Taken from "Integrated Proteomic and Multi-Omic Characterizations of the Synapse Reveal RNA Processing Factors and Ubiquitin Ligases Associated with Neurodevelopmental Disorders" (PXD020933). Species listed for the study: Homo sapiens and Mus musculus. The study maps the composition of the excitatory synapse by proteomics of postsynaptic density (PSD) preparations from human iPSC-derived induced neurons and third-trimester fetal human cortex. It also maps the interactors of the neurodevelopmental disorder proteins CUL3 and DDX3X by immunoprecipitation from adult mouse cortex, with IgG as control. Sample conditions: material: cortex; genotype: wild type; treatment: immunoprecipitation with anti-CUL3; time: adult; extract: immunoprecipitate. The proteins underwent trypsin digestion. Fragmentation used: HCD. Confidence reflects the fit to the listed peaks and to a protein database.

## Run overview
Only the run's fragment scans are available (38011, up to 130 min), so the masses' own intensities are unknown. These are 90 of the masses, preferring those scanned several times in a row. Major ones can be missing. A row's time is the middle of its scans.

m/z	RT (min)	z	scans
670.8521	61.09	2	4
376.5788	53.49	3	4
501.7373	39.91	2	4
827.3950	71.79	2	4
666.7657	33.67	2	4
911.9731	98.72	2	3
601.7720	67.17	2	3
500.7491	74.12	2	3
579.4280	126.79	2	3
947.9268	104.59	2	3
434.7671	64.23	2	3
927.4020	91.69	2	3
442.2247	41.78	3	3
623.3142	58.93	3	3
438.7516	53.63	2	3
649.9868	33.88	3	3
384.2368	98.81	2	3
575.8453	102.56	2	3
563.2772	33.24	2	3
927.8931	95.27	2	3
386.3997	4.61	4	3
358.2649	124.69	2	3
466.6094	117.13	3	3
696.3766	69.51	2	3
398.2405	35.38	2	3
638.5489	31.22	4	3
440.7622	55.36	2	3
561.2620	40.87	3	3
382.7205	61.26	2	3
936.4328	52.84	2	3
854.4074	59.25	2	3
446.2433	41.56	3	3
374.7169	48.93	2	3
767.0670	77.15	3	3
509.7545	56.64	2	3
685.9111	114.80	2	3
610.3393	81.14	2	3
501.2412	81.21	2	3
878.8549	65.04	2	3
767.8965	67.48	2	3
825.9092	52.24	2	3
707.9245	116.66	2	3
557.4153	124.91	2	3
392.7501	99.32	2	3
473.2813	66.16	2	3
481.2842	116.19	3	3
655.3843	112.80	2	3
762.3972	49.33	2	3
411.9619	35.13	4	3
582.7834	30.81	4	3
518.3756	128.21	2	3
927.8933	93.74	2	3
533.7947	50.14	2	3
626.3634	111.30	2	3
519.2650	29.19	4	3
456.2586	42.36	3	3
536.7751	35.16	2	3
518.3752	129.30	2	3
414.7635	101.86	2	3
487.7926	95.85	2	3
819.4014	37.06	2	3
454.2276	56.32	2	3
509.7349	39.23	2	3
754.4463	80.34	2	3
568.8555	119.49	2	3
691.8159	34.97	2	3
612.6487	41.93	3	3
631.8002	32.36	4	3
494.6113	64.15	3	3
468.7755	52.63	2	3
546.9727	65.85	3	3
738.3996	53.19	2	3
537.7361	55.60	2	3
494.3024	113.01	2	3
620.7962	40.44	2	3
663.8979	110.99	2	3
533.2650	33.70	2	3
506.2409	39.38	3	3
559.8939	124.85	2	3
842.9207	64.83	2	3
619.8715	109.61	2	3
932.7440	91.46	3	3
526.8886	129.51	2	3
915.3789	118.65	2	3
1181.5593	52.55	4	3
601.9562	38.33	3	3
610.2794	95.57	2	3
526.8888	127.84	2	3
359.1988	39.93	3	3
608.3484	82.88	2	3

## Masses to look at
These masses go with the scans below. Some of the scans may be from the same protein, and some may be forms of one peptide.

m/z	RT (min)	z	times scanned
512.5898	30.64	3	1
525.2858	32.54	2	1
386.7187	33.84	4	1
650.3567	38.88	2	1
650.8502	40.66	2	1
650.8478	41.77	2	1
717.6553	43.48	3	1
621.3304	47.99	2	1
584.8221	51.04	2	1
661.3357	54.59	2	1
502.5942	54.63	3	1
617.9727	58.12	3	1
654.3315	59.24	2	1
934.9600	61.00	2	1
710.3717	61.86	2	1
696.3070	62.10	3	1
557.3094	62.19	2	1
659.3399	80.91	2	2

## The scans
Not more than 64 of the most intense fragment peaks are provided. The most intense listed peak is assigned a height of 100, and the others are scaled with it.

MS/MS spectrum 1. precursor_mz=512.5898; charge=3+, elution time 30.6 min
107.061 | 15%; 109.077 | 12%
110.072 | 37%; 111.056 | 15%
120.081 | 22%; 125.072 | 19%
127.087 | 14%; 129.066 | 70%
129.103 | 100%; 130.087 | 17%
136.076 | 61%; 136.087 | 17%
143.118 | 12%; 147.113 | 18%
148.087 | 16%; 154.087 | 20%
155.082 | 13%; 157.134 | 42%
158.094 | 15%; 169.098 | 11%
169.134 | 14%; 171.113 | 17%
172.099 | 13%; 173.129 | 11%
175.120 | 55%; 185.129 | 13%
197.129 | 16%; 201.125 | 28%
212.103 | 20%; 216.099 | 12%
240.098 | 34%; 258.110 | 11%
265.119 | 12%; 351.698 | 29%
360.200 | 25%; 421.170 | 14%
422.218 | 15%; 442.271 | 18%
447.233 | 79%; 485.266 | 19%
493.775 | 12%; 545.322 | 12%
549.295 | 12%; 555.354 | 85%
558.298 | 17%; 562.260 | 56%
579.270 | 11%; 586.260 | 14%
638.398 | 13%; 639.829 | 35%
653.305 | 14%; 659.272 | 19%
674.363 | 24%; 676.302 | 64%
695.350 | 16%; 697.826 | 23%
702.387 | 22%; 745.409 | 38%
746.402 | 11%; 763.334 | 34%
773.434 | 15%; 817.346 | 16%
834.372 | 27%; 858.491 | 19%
Interpreted peaks: y1 +R (175.120), y3 +AN (360.200), y4 +S (447.233), y5 +D (562.260), y6 +N (676.302), y7 +S (763.334), y8 +A (834.372), b4 (442.271), b5 +L (555.354), b6 +M[+15.9949] (702.387), b6^2+ (351.698), y1-17 (158.094), y6-17 (659.272), y8-17 (817.346), b8-17^2+ (422.218)
Call: KLEALM[+15.9949]ASNDSANR (secure)
From: Dystonin (Dst, Q91ZU6)

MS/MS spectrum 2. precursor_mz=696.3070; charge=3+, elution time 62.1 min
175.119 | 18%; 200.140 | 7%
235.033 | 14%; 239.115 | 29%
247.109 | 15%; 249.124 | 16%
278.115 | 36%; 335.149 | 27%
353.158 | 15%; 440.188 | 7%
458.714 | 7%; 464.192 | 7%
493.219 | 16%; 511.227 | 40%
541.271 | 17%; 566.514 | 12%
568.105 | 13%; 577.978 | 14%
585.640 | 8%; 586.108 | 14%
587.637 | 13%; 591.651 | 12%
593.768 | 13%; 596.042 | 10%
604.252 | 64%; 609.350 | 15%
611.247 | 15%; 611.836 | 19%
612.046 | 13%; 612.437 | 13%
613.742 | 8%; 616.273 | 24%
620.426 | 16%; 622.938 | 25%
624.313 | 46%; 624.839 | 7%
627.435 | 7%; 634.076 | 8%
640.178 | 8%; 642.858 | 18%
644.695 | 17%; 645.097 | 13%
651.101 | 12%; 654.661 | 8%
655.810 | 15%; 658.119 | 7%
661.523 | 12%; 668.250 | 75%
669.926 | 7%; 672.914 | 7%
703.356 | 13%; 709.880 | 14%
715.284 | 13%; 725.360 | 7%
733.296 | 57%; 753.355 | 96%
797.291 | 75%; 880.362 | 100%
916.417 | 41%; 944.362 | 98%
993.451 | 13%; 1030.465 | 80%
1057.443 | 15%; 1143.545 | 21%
Interpreted peaks: y1 +R (175.119), y2 +C[+57.0215] (335.149), y3 +E (464.192), y5 +GM[+15.9949] (668.250), y6 +E (797.291), y7 +F (944.362), y8 +I (1057.443), b2 +TH (239.115), b3 +N (353.158), b4 +S (440.188), b5 +A (511.227), b6 +L (624.313), b7 +E (753.355), b8 +Y (916.417), b8^2+ (458.714), b9 +N (1030.465), b10 +I (1143.545), y5-64 (604.252), y6-64 (733.296), y7-64 (880.362), y8-64 (993.451), b5-18 (493.219), b5-18^2+ (247.109), a7 (725.360), internal YN (278.115)
Call: THNSALEYNIFEGM[+15.9949]EC[+57.0215]R (secure)
From: Dihydropyrimidinase-related protein 2 (Dpysl2, O08553)

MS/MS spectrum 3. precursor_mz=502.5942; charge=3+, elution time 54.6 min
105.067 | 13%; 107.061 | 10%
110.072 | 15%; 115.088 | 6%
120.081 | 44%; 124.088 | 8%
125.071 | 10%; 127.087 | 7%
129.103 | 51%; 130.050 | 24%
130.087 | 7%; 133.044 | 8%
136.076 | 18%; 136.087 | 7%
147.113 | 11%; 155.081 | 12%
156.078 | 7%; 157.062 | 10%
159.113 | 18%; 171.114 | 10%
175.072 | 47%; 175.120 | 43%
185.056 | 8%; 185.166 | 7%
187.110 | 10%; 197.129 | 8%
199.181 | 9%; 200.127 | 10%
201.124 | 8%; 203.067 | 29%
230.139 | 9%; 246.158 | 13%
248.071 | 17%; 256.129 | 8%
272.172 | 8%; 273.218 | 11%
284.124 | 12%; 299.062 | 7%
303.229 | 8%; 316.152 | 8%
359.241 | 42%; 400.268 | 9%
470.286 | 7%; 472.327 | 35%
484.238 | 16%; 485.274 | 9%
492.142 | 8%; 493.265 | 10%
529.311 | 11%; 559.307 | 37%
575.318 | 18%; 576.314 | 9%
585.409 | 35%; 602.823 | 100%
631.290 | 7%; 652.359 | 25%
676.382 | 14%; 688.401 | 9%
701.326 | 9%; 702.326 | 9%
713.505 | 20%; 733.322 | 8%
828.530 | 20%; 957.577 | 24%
Interpreted peaks: y1 +R (175.120), y2 +A (246.158), y3 +L (359.241), y4 +I (472.327), y5 +L (585.409), y6 +K (713.505), y7 +D (828.530), y8 +E (957.577), y9^2+ +C[+57.0215] (559.307), y10^2+ +S (602.823), y11^2+ +V (652.359), b2 +DS (203.067), y8-18^2+ (470.286), b2-18 (185.056), b3-18 (284.124), a2 (175.072), internal SV-28 (159.113), internal SV (187.110), internal SC[+57.0215] (248.071), internal SC[+57.0215]ED (492.142), immonium C(cam) (133.044)
Call: DSVSC[+57.0215]EDKLILAR (secure)
From: Dystonin (Dst, Q91ZU6)

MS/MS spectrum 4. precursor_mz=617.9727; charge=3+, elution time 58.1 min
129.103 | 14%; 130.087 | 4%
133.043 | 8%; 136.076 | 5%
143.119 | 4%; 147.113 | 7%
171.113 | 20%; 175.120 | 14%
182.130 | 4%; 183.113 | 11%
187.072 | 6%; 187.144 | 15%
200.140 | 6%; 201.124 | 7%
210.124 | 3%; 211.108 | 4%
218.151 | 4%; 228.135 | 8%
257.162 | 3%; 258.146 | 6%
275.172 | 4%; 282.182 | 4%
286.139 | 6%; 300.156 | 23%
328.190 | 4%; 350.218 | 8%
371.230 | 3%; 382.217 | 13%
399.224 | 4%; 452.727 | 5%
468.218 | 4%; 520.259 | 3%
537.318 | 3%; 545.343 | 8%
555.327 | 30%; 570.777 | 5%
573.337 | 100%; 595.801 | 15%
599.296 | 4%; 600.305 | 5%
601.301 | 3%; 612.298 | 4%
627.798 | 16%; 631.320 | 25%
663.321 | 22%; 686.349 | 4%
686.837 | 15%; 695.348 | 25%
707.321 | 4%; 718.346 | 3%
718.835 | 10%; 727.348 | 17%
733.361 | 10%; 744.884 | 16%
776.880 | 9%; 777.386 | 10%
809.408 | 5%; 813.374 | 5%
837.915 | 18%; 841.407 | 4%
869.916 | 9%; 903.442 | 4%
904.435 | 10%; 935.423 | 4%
Interpreted peaks: y1 +R (175.120), y6^2+ (382.217), y9^2+ +W[+3.9949]ED (599.296), y10^2+ +G (627.798), y11^2+ +A (663.321), y12^2+ +Q (727.348), y13^2+ +V (776.880), y14^2+ +E (841.407), y15^2+ +G (869.916), b2 +LG (171.113), b3 +E (300.156), b4 +V (399.224), y6-64^2+ (350.218), y10-64^2+ (595.801), y11-64^2+ (631.320), y12-64^2+ (695.348), y12-18^2+ (718.346), y12-17^2+ (718.835), y13-64^2+ (744.884), y14-64^2+ (809.408), y15-64^2+ (837.915), a2 (143.119), a4 (371.230), prec-17^3+ (612.298), internal GEV (286.139), y13^2+ iso1 (777.386)
Call: LGEVQAGW[+3.9949]EDLRATM[+15.9949]R (probable)
From: Spectrin beta chain (Sptbn2, Q68FG2)

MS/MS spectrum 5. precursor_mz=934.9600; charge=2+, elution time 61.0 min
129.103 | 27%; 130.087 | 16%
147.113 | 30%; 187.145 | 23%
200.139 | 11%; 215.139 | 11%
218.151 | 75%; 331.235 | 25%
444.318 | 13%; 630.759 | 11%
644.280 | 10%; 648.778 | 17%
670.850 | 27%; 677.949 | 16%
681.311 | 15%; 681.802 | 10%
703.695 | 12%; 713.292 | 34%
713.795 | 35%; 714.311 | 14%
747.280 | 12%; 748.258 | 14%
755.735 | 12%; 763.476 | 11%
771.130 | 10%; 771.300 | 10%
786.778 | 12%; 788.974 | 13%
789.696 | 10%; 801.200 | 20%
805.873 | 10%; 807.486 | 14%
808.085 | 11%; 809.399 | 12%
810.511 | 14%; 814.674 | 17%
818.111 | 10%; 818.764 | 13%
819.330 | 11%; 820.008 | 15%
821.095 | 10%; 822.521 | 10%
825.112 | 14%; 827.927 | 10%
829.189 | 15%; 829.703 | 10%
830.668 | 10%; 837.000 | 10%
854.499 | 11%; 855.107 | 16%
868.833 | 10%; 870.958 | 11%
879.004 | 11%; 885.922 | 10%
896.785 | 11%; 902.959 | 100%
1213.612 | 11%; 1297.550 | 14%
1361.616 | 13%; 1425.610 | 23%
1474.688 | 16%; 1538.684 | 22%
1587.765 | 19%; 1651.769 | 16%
Interpreted peaks: y1 +K (147.113), y2 +A (218.151), y3 +I (331.235), y4 +L (444.318), b2 +TL (215.139), b10 (1297.550), b11 +Q (1425.610), b12 +L (1538.684), b13 +I (1651.769), y1-18 (129.103), y1-17 (130.087), y2-18 (200.139), b12-64 (1474.688), b13-64 (1587.765), a2 (187.145), prec-64^2+ (902.959)
Call: TLNDM[+15.9949]RQ[+0.9840]EYEQLIAK (uncertain); else TLN[+0.9840]DM[+15.9949]RQEYEQLIAK (outside chance); else TLNDM[+15.9949]RQEYEQ[+0.9840]LIAK (outside chance)
Positional isomers that this scan does not fully resolve.
From: Keratin, type I cytoskeletal 9 (KRT9, P35527, Homo sapiens) (or a close relative), a common contaminant

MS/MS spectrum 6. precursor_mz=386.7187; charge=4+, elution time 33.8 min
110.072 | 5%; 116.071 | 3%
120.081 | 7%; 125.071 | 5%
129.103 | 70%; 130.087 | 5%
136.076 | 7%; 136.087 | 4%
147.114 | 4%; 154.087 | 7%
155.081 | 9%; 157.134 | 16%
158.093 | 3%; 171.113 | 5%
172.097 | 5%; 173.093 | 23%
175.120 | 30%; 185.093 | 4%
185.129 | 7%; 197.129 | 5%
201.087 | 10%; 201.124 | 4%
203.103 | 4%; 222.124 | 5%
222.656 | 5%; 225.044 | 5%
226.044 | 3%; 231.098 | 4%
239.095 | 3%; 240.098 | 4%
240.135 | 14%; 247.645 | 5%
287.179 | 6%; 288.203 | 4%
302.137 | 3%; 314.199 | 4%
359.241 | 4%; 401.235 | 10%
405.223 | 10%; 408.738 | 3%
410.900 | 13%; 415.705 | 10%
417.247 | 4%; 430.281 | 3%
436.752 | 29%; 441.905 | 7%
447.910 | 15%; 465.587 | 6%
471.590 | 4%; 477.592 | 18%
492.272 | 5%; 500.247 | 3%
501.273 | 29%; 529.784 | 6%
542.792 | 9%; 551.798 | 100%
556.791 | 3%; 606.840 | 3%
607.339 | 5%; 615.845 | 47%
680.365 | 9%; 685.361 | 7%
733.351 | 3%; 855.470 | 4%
Interpreted peaks: y1 +R (175.120), y3 +LE (417.247), y4^2+ +R (287.179), y6^2+ +VE (401.235), y7^2+ +A (436.752), y8^2+ +E (501.273), y9^2+ +T (551.798), y10^2+ +K (615.845), y10^3+ (410.900), y11^2+ +E (680.365), y12^3+ +A (477.592), b2 +LA (185.129), y1-17 (158.093), y7-17 (855.470), y8-18^2+ (492.272), y9-18^2+ (542.792), y10-18^2+ (606.840), a2 (157.134), internal AV (171.113), internal AE-28 (173.093), internal AE (201.087), internal TE-28 (203.103), internal TE (231.098), internal TEA (302.137)
Call: LAEKTEAVERLER (secure)
From: Myosin-14 (Myh14, Q6URW6)

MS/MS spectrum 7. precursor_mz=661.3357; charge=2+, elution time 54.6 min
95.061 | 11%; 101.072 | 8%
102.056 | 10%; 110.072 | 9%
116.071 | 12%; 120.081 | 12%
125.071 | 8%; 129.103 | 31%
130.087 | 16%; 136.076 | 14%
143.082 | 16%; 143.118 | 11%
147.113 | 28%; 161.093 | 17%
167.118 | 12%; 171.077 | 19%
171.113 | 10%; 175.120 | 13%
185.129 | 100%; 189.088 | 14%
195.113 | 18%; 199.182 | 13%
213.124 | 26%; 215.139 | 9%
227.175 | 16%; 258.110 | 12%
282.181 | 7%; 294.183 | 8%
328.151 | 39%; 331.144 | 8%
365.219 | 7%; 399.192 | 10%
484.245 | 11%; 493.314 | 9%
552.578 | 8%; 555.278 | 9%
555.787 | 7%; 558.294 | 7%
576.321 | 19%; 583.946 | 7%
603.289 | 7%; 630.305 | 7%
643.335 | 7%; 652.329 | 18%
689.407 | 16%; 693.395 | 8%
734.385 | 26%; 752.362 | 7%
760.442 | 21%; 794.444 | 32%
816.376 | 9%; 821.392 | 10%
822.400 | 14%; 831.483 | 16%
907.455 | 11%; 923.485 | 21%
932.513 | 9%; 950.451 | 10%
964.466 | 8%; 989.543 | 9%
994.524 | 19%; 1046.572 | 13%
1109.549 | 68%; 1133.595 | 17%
Interpreted peaks: y1 +K (147.113), y2 +F (294.183), y3 +A (365.219), y4 +K (493.314), y6 +AE (693.395), y7 +T (794.444), y8 +E (923.485), y9 +A (994.524), y10 +D (1109.549), y10^2+ (555.278), b2 +[+42.0106]-AV (213.124), b3 +D (328.151), b4 +A (399.192), y1-18 (129.103), y1-17 (130.087), b2-18 (195.113), a2 (185.129), prec-18^2+ (652.329), immonium E (102.056), immonium F (120.081)
Call: [+42.0106]-AVDAETAEKAFK (favoured)
From: Immunoglobulin G-binding protein G (spg, P06654, Streptococcus sp.), a common contaminant, if the peptide is right

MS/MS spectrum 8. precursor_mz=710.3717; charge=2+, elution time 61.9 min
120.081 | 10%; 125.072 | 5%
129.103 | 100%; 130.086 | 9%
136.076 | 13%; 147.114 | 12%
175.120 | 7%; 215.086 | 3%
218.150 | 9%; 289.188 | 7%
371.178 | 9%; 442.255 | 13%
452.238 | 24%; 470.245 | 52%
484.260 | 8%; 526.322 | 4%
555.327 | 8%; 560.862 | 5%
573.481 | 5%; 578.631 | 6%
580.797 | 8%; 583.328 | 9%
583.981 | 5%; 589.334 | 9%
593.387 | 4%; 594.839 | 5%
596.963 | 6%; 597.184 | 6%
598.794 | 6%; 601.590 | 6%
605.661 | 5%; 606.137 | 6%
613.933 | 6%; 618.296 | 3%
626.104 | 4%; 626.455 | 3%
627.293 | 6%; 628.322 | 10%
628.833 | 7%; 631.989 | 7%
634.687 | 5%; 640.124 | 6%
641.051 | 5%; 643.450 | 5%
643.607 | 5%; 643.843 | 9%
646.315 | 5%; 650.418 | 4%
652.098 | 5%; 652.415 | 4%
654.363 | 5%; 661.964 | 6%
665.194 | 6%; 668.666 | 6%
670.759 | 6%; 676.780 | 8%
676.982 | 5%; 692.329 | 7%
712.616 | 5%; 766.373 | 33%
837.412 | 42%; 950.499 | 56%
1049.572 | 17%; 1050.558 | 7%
Interpreted peaks: y1 +K (147.114), y2 +A (218.150), y3 +A (289.188), y7 (766.373), y8 +A (837.412), y9 +L (950.499), y10 +V (1049.572), y11^2+ +K (589.334), b3 +C[+39.9949]VK (371.178), b4 +V (470.245), b5 +L (583.328), b6 +A (654.363), y1-18 (129.103), y1-17 (130.086), y6-17 (692.329), b4-18 (452.238), a2 (215.086), immonium Y (136.076)
Call: C[+39.9949]VKVLAGQEYAAK (favoured)
From: Calcium/calmodulin-dependent protein kinase type II subunit alpha (Camk2a, P11798), if the peptide is right

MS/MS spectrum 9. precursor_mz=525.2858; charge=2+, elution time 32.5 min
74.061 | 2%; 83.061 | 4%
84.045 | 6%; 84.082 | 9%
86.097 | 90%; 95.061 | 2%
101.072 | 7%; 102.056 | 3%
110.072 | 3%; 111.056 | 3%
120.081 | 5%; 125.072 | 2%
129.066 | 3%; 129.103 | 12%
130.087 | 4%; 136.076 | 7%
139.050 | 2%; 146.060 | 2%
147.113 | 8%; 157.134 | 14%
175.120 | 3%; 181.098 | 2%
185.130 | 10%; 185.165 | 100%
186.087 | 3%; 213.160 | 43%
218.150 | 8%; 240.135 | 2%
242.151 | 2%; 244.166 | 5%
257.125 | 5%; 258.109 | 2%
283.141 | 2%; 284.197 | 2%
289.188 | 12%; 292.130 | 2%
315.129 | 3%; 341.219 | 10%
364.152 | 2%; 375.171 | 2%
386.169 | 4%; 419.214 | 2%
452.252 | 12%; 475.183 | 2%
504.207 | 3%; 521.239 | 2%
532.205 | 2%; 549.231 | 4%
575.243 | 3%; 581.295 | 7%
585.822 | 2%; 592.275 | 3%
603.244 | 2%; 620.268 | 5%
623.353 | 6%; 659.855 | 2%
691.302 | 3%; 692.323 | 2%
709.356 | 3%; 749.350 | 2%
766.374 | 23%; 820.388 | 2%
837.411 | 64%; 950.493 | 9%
Interpreted peaks: y1 +K (147.113), y2 +A (218.150), y3 +A (289.188), y4 +Y (452.252), y5 +E (581.295), y6 +Q (709.356), y7 +G (766.374), y8 +A (837.411), y8^2+ (419.214), y9 +L (950.493), b2 +VL (213.160), b3 +A (284.197), b4 +G (341.219), y1-18 (129.103), y1-17 (130.087), y6-17 (692.323), y7-17 (749.350), y8-17 (820.388), a2 (185.165), internal AG (129.066), internal LA-28 (157.134), internal LA (185.130), internal GQ (186.087), internal LAG (242.151), internal AGQ (257.125), internal QE (258.109), internal GQE (315.129), internal EYA (364.152), internal AGQE (386.169), immonium E-18 (84.045), immonium K-17 (84.082), immonium L/I (86.097), immonium Q (101.072), immonium E (102.056), immonium Y (136.076)
Call: VLAGQEYAAK (secure)
From: Calcium/calmodulin-dependent protein kinase type II subunit alpha (Camk2a, P11798)

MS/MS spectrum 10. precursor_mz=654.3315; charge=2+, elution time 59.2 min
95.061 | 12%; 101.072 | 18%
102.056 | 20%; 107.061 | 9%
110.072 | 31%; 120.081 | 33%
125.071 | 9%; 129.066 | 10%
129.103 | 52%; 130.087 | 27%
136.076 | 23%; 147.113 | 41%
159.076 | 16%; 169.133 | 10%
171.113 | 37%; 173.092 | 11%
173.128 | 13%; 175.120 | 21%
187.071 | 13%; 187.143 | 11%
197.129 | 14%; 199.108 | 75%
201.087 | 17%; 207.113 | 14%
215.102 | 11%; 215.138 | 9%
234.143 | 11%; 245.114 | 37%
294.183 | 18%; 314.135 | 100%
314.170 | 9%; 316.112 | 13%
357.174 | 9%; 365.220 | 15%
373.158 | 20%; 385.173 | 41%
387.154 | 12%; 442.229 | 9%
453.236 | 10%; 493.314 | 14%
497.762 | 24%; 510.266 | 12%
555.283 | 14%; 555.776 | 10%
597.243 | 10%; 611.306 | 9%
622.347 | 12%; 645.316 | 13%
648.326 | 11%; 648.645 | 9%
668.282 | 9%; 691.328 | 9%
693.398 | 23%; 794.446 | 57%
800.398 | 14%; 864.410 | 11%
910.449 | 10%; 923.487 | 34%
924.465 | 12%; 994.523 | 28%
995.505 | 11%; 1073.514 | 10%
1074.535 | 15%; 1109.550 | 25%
Interpreted peaks: y1 +K (147.113), y2 +F (294.183), y3 +A (365.220), y4 +K (493.314), y6 +AE (693.398), y7 +T (794.446), y8 +E (923.487), y9 +A (994.523), y9^2+ (497.762), y10 +D (1109.550), y10^2+ (555.283), b2 +[+27.9949]-AV (199.108), b3 +D (314.135), b4 +A (385.173), y1-18 (129.103), y1-17 (130.087), a2 (171.113), internal DA-28 (159.076), internal TA (173.092), internal DA (187.071), internal AE (201.087), internal VD (215.102), internal DAE (316.112), immonium E (102.056), immonium F (120.081)
Call: [+27.9949]-AVDAETAEKAFK (probable)
From: Immunoglobulin G-binding protein G (spg, P06654, Streptococcus sp.), a common contaminant

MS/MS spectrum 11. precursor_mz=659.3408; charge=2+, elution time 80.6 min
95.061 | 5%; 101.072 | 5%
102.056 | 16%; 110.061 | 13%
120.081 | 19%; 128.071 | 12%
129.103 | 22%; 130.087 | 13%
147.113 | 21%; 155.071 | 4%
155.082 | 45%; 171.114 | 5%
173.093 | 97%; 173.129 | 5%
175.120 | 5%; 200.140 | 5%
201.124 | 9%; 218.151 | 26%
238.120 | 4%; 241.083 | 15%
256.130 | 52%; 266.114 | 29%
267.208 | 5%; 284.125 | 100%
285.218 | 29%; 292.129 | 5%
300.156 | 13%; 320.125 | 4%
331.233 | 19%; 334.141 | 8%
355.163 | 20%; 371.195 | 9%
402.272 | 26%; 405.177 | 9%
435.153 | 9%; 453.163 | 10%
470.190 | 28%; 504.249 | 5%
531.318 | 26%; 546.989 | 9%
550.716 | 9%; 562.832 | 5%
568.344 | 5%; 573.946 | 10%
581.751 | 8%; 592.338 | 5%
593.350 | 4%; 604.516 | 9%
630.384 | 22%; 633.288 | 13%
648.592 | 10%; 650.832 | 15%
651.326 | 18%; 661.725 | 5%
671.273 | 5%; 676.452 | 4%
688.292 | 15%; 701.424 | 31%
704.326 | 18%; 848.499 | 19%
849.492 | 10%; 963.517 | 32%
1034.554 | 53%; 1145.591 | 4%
Interpreted peaks: nothing assigned
Call: unknown

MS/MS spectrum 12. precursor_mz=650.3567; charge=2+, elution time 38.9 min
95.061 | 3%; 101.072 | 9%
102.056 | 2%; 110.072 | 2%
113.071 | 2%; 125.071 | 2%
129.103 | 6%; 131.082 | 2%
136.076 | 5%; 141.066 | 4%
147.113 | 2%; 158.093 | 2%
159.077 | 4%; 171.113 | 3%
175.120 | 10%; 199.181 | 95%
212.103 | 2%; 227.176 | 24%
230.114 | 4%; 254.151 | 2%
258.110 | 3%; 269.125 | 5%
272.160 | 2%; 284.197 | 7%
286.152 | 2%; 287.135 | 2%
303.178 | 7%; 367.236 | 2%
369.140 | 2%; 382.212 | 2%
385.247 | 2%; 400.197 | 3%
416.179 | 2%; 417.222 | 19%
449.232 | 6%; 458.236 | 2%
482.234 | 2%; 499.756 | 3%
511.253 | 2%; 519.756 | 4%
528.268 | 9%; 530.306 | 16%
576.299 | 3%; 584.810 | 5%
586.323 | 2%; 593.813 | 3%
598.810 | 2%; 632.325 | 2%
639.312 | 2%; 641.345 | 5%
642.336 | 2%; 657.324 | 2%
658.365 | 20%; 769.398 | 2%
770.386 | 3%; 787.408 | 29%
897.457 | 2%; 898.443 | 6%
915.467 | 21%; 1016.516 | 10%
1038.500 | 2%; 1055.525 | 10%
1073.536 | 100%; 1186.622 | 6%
Interpreted peaks: y1 +R (175.120), y2 +Q (303.178), y3 +N (417.222), y4 +L (530.306), y5 +Q (658.365), y6 +E (787.408), y7 +Q (915.467), y7^2+ (458.236), y8 +T (1016.516), y9 +G (1073.536), y10 +I (1186.622), y10^2+ (593.813), b2 +II (227.176), b3 +G (284.197), b4 +T (385.247), y1-17 (158.093), y2-17 (286.152), y3-17 (400.197), y6-18 (769.398), y6-17 (770.386), y7-18 (897.457), y7-17 (898.443), y7-18^2+ (449.232), y8-18^2+ (499.756), y9-18 (1055.525), y9-18^2+ (528.268), y10-18^2+ (584.810), b4-18 (367.236), a2 (199.181), prec-18^2+ (641.345), internal GT-28 (131.082), internal GT-18 (141.066), internal GT (159.077), internal IG (171.113), internal TQ-18 (212.103), internal TQ (230.114), internal IGT-18 (254.151), internal QE (258.110), internal GTQ-18 (269.125), internal IGT (272.160), internal GTQ (287.135), internal GTQE (416.179), immonium Q (101.072), immonium E (102.056)
Call: IIGTQEQLNQR (secure)
From: Spectrin beta chain (Sptbn2, Q68FG2)

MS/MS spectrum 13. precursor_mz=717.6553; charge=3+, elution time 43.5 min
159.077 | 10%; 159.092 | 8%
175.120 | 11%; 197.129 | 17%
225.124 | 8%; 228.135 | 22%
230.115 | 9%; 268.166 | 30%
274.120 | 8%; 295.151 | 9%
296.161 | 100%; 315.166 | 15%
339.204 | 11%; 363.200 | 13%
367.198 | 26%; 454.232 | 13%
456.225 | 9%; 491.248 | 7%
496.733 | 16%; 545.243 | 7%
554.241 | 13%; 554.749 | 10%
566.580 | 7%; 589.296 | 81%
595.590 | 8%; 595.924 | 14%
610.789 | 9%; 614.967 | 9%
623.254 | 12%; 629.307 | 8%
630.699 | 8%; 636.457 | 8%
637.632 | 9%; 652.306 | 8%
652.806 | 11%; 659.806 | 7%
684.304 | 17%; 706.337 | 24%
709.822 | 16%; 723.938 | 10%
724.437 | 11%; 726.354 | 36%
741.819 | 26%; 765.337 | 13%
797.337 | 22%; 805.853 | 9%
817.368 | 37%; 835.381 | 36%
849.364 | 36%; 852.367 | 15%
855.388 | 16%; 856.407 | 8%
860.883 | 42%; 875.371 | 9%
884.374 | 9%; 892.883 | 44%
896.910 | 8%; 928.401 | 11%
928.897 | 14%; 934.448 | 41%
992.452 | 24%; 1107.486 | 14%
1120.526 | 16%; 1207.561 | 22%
Interpreted peaks: y1 +R (175.120), y3 +ST (363.200), y5 +PE (589.296), y5^2+ (295.151), y6 +H (726.354), y7 +E (855.388), y8 +H (992.452), y8^2+ (496.733), y9 +D (1107.486), y9^2+ (554.241), y10^2+ +I (610.789), y11^2+ +M[+15.9949] (684.304), y12^2+ +D (741.819), y13^2+ +Q (805.853), y14^2+ +S (849.364), y15^2+ +S (892.883), y16^2+ +A (928.401), b2 +[-17.0265]-QL (225.124), b3 +A (296.161), b4 +A (367.198), b5 +S (454.232), y9-18^2+ (545.243), y11-64^2+ (652.306), y12-64^2+ (709.822), y13-17^2+ (797.337), y14-64^2+ (817.368), y15-64^2+ (860.883), y15-17^2+ (884.374), a2 (197.129), a3 (268.166), a4 (339.204), internal AS (159.077), internal AAS (230.115), y11-64^2+ iso1 (652.806), y16^2+ iso1 (928.897)
Call: [-17.0265]-QLAASSQDM[+15.9949]IDHEHPESTR (secure)
From: Spectrin beta chain (Sptbn2, Q68FG2)

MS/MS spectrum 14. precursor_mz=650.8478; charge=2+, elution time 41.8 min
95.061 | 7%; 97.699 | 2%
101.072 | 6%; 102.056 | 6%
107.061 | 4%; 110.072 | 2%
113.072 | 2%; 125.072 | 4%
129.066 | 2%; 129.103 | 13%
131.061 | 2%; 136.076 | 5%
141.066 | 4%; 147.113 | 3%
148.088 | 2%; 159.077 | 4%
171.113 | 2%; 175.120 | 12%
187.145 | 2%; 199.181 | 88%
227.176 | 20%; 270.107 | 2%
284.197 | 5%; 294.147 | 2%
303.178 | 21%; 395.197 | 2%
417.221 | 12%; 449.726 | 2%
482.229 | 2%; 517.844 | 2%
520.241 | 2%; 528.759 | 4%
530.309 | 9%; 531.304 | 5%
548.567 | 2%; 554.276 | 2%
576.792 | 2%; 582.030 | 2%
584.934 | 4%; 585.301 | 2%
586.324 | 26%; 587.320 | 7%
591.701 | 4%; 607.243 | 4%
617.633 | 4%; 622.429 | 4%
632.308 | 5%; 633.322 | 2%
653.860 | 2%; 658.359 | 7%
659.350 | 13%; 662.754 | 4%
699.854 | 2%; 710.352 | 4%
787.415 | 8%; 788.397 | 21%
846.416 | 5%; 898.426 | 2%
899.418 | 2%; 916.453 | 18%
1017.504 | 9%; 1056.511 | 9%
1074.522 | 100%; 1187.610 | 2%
Against scan 12, this peptide measures about 0.98 Da heavier. The peaks in common include that scan's b2, b3, y1, y2, y3 and y4. Moved by the same mass: that scan's y5 to 659.350, y6 to 788.397, y7 to 916.453, y8 to 1017.504, y9 to 1074.522.
Interpreted peaks: y1 +R (175.120), y2 +Q (303.178), y3 +N (417.221), y4 +L (530.309), y5 +Q[+0.9840] (659.350), y6 +E (788.397), y7 +Q (916.453), y8 +T (1017.504), y9 +G (1074.522), y10 +I (1187.610), b2 +II (227.176), b3 +G (284.197), y7-17 (899.418), y7-18^2+ (449.726), y9-18 (1056.511), y9-18^2+ (528.759), y10-18^2+ (585.301), a2 (199.181), internal GT-18 (141.066), internal GT (159.077), internal IG (171.113), immonium Q (101.072), immonium E (102.056)
Call: IIGTQEQ[+0.9840]LNQR (probable)
From: Spectrin beta chain (Sptbn2, Q68FG2)

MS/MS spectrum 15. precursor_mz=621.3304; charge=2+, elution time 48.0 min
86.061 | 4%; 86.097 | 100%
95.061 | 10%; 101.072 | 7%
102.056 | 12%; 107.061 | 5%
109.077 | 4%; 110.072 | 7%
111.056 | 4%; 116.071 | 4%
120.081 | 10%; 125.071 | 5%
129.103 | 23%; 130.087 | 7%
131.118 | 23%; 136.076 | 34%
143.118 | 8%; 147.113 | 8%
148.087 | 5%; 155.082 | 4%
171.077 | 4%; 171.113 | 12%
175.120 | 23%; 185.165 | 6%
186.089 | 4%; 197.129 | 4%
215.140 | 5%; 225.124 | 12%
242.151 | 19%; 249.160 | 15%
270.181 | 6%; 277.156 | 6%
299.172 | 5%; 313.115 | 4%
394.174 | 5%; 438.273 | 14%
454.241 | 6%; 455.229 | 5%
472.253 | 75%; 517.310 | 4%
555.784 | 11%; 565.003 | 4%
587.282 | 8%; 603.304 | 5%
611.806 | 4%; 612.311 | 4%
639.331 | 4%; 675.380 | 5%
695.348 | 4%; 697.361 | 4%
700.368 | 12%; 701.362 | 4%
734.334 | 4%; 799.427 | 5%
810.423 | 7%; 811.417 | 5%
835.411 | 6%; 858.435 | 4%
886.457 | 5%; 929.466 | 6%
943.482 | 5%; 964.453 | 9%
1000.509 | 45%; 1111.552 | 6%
Interpreted peaks: y1 +R (175.120), y4 +PAE (472.253), y5 +D (587.282), y6 +L (700.368), y7 +V (799.427), y8 +S (886.457), y9 +G (943.482), y10 +G (1000.509), b2 +IQ (242.151), b3 +G (299.172), y4-18 (454.241), y4-17 (455.229), y11-17 (1111.552), y11-18^2+ (555.784), b2-17 (225.124), internal QG (186.089), immonium L/I (86.097), immonium Q (101.072), immonium E (102.056)
Call: IQGGSVLDPAER (secure)
From: Dystonin (Dst, S4R1P5)
Probably mixed in: YLEC[+57.0215]SALTQR (2+), giving b2 (277.156), y4 (517.310), y6 (675.380), y7 (835.411), y8 (964.453)

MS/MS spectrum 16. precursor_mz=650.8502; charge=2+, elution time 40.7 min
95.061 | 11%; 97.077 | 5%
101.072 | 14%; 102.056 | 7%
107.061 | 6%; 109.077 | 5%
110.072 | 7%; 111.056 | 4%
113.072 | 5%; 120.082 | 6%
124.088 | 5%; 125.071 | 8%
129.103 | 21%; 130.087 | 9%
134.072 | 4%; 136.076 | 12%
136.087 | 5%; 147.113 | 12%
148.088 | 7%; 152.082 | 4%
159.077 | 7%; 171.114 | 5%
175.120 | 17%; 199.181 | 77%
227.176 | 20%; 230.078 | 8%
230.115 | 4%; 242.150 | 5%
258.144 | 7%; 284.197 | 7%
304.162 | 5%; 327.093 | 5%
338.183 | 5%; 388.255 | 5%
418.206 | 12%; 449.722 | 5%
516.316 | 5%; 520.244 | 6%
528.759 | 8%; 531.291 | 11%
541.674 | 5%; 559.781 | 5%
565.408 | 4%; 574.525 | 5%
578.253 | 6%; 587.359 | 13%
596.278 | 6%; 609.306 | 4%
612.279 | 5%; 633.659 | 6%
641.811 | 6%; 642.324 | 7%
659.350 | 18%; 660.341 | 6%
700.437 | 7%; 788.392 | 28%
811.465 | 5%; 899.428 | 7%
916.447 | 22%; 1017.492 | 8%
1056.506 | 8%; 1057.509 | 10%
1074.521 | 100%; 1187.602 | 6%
The same precursor as scan 14. A modification may sit on another residue here, which would move the fragments between the two sites. The peaks in common include that scan's b3, y1, y5, y6, y7, y8, y9 and y10.
Interpreted peaks: y1 +R (175.120), y2 +Q[+0.9840] (304.162), y3 +N (418.206), y4 +L (531.291), y5 +Q (659.350), y6 +E (788.392), y7 +Q (916.447), y8 +T (1017.492), y9 +G (1074.521), y10 +I (1187.602), b2 +II (227.176), b3 +G (284.197), y7-17 (899.428), y7-18^2+ (449.722), y9-18 (1056.506), y9-18^2+ (528.759), a2 (199.181), internal GT (159.077), internal IG (171.114), internal TQ (230.115), internal QL (242.150), immonium Q (101.072), immonium E (102.056), y9-18 iso1 (1057.509)
Call: IIGTQEQLNQ[+0.9840]R (secure)
From: Spectrin beta chain (Sptbn2, Q68FG2)

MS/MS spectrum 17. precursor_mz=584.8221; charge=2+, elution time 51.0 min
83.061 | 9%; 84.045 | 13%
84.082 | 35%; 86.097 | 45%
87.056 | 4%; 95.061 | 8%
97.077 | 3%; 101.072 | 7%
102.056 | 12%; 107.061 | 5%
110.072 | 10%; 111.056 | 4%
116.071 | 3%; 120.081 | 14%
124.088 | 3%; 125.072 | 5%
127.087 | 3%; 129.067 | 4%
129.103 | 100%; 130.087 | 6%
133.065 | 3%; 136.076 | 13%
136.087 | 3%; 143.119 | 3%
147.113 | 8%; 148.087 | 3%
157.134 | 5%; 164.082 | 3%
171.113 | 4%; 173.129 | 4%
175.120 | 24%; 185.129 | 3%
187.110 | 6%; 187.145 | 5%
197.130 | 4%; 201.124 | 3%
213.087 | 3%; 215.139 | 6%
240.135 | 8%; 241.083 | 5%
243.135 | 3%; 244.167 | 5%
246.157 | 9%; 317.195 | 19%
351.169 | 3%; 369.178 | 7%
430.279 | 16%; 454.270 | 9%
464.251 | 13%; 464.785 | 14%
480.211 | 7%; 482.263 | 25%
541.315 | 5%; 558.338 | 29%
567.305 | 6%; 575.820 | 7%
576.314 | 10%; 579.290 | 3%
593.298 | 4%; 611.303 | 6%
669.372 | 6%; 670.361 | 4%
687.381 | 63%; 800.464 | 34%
Interpreted peaks: y1 +R (175.120), y2 +A (246.157), y3 +A (317.195), y4 +L (430.279), y5 +Q (558.338), y6 +E (687.381), y7 +L (800.464), y8^2+ +K (464.785), b2 +[-17.0265]-QE (241.083), b3 +K (369.178), b4 +L (482.263), b5 +E (611.303), y5-17 (541.315), y6-18 (669.372), y6-17 (670.361), b3-18 (351.169), b4-18 (464.251), b5-18 (593.298), a1 (84.045), a2 (213.087), a4 (454.270), prec-18^2+ (575.820), prec-17^2+ (576.314), internal LA-28 (157.134), internal LA (185.129), internal LE-28 (215.139), internal LE (243.135), immonium K-17 (84.082), immonium L/I (86.097), immonium Q (101.072), immonium E (102.056)
Call: [-17.0265]-QEKLEQLAAR (secure)
From: Spectrin beta chain (Sptbn2, Q68FG2)

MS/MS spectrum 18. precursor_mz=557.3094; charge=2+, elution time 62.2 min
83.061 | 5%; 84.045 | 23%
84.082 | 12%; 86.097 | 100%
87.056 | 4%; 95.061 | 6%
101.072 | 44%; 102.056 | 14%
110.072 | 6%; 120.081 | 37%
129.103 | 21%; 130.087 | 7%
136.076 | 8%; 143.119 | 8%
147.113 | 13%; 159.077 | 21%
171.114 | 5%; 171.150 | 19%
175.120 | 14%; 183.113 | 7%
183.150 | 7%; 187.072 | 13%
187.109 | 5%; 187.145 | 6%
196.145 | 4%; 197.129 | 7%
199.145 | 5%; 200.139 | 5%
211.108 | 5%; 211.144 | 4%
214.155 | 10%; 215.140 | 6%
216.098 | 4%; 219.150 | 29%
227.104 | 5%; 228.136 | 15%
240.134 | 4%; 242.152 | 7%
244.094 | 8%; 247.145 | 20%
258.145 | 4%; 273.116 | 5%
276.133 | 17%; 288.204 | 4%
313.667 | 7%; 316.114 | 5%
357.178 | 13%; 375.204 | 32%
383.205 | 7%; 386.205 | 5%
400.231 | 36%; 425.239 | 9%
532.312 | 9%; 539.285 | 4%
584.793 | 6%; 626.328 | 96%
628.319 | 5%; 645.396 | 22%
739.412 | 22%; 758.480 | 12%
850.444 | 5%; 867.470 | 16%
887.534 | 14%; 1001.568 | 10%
Interpreted peaks: y1 +R (175.120), y4 +PGA (400.231), y6 +PE (626.328), y6^2+ (313.667), y7 +L (739.412), y8 +Q (867.470), b2 +VF (247.145), b3 +Q (375.204), y4-17 (383.205), b8-18 (850.444), a2 (219.150), internal LP-28 (183.150), internal LP (211.144), internal QL-28 (214.155), internal PE (227.104), internal QL (242.152), internal FQ (276.133), immonium E-18 (84.045), immonium L/I (86.097), immonium Q (101.072), immonium E (102.056), immonium F (120.081)
Call: VFQLPEPGAR (secure)
From: Kelch-like protein 26 (Klhl26, Q8BGY4)

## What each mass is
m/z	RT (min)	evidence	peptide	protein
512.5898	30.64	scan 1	KLEALM[+15.9949]ASNDSANR	Dst
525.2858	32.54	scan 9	VLAGQEYAAK	Camk2a
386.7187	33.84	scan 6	LAEKTEAVERLER	Myh14
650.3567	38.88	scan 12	IIGTQEQLNQR	Sptbn2
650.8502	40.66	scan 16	IIGTQEQLNQ[+0.9840]R	Sptbn2
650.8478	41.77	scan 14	IIGTQEQ[+0.9840]LNQR	Sptbn2
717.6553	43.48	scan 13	[-17.0265]-QLAASSQDM[+15.9949]IDHEHPESTR	Sptbn2
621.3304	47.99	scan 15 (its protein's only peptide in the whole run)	IQGGSVLDPAER	Dst (rests on one peptide)
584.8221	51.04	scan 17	[-17.0265]-QEKLEQLAAR	Sptbn2
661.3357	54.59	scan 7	[+42.0106]-AVDAETAEKAFK (uncertain)	spg of Streptococcus sp., a contaminant, if the peptide is right
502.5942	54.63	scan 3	DSVSC[+57.0215]EDKLILAR	Dst
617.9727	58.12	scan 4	LGEVQAGW[+3.9949]EDLRATM[+15.9949]R	Sptbn2
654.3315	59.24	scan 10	[+27.9949]-AVDAETAEKAFK	spg of Streptococcus sp., a contaminant
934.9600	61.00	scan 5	TLNDM[+15.9949]RQ[+0.9840]EYEQLIAK (site uncertain)	KRT9 of Homo sapiens (or a close relative), a contaminant
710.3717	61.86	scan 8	C[+39.9949]VKVLAGQEYAAK (uncertain)	Camk2a, if the peptide is right
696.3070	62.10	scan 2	THNSALEYNIFEGM[+15.9949]EC[+57.0215]R	Dpysl2
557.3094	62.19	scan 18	VFQLPEPGAR	Klhl26
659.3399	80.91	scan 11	no label	-

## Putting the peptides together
- Scans 1 and 3: 2 peptides of Dystonin (Dst, Q91ZU6). These scans cover residues 396-408 and 5151-5164 of its 7393 residues.
- Scans 4, 12, 13, 14, 16 and 17: 4 peptides of Spectrin beta chain (Sptbn2, Q68FG2). These scans cover residues 420-429, 929-939, 1040-1055 and 1646-1664 of its 2388 residues.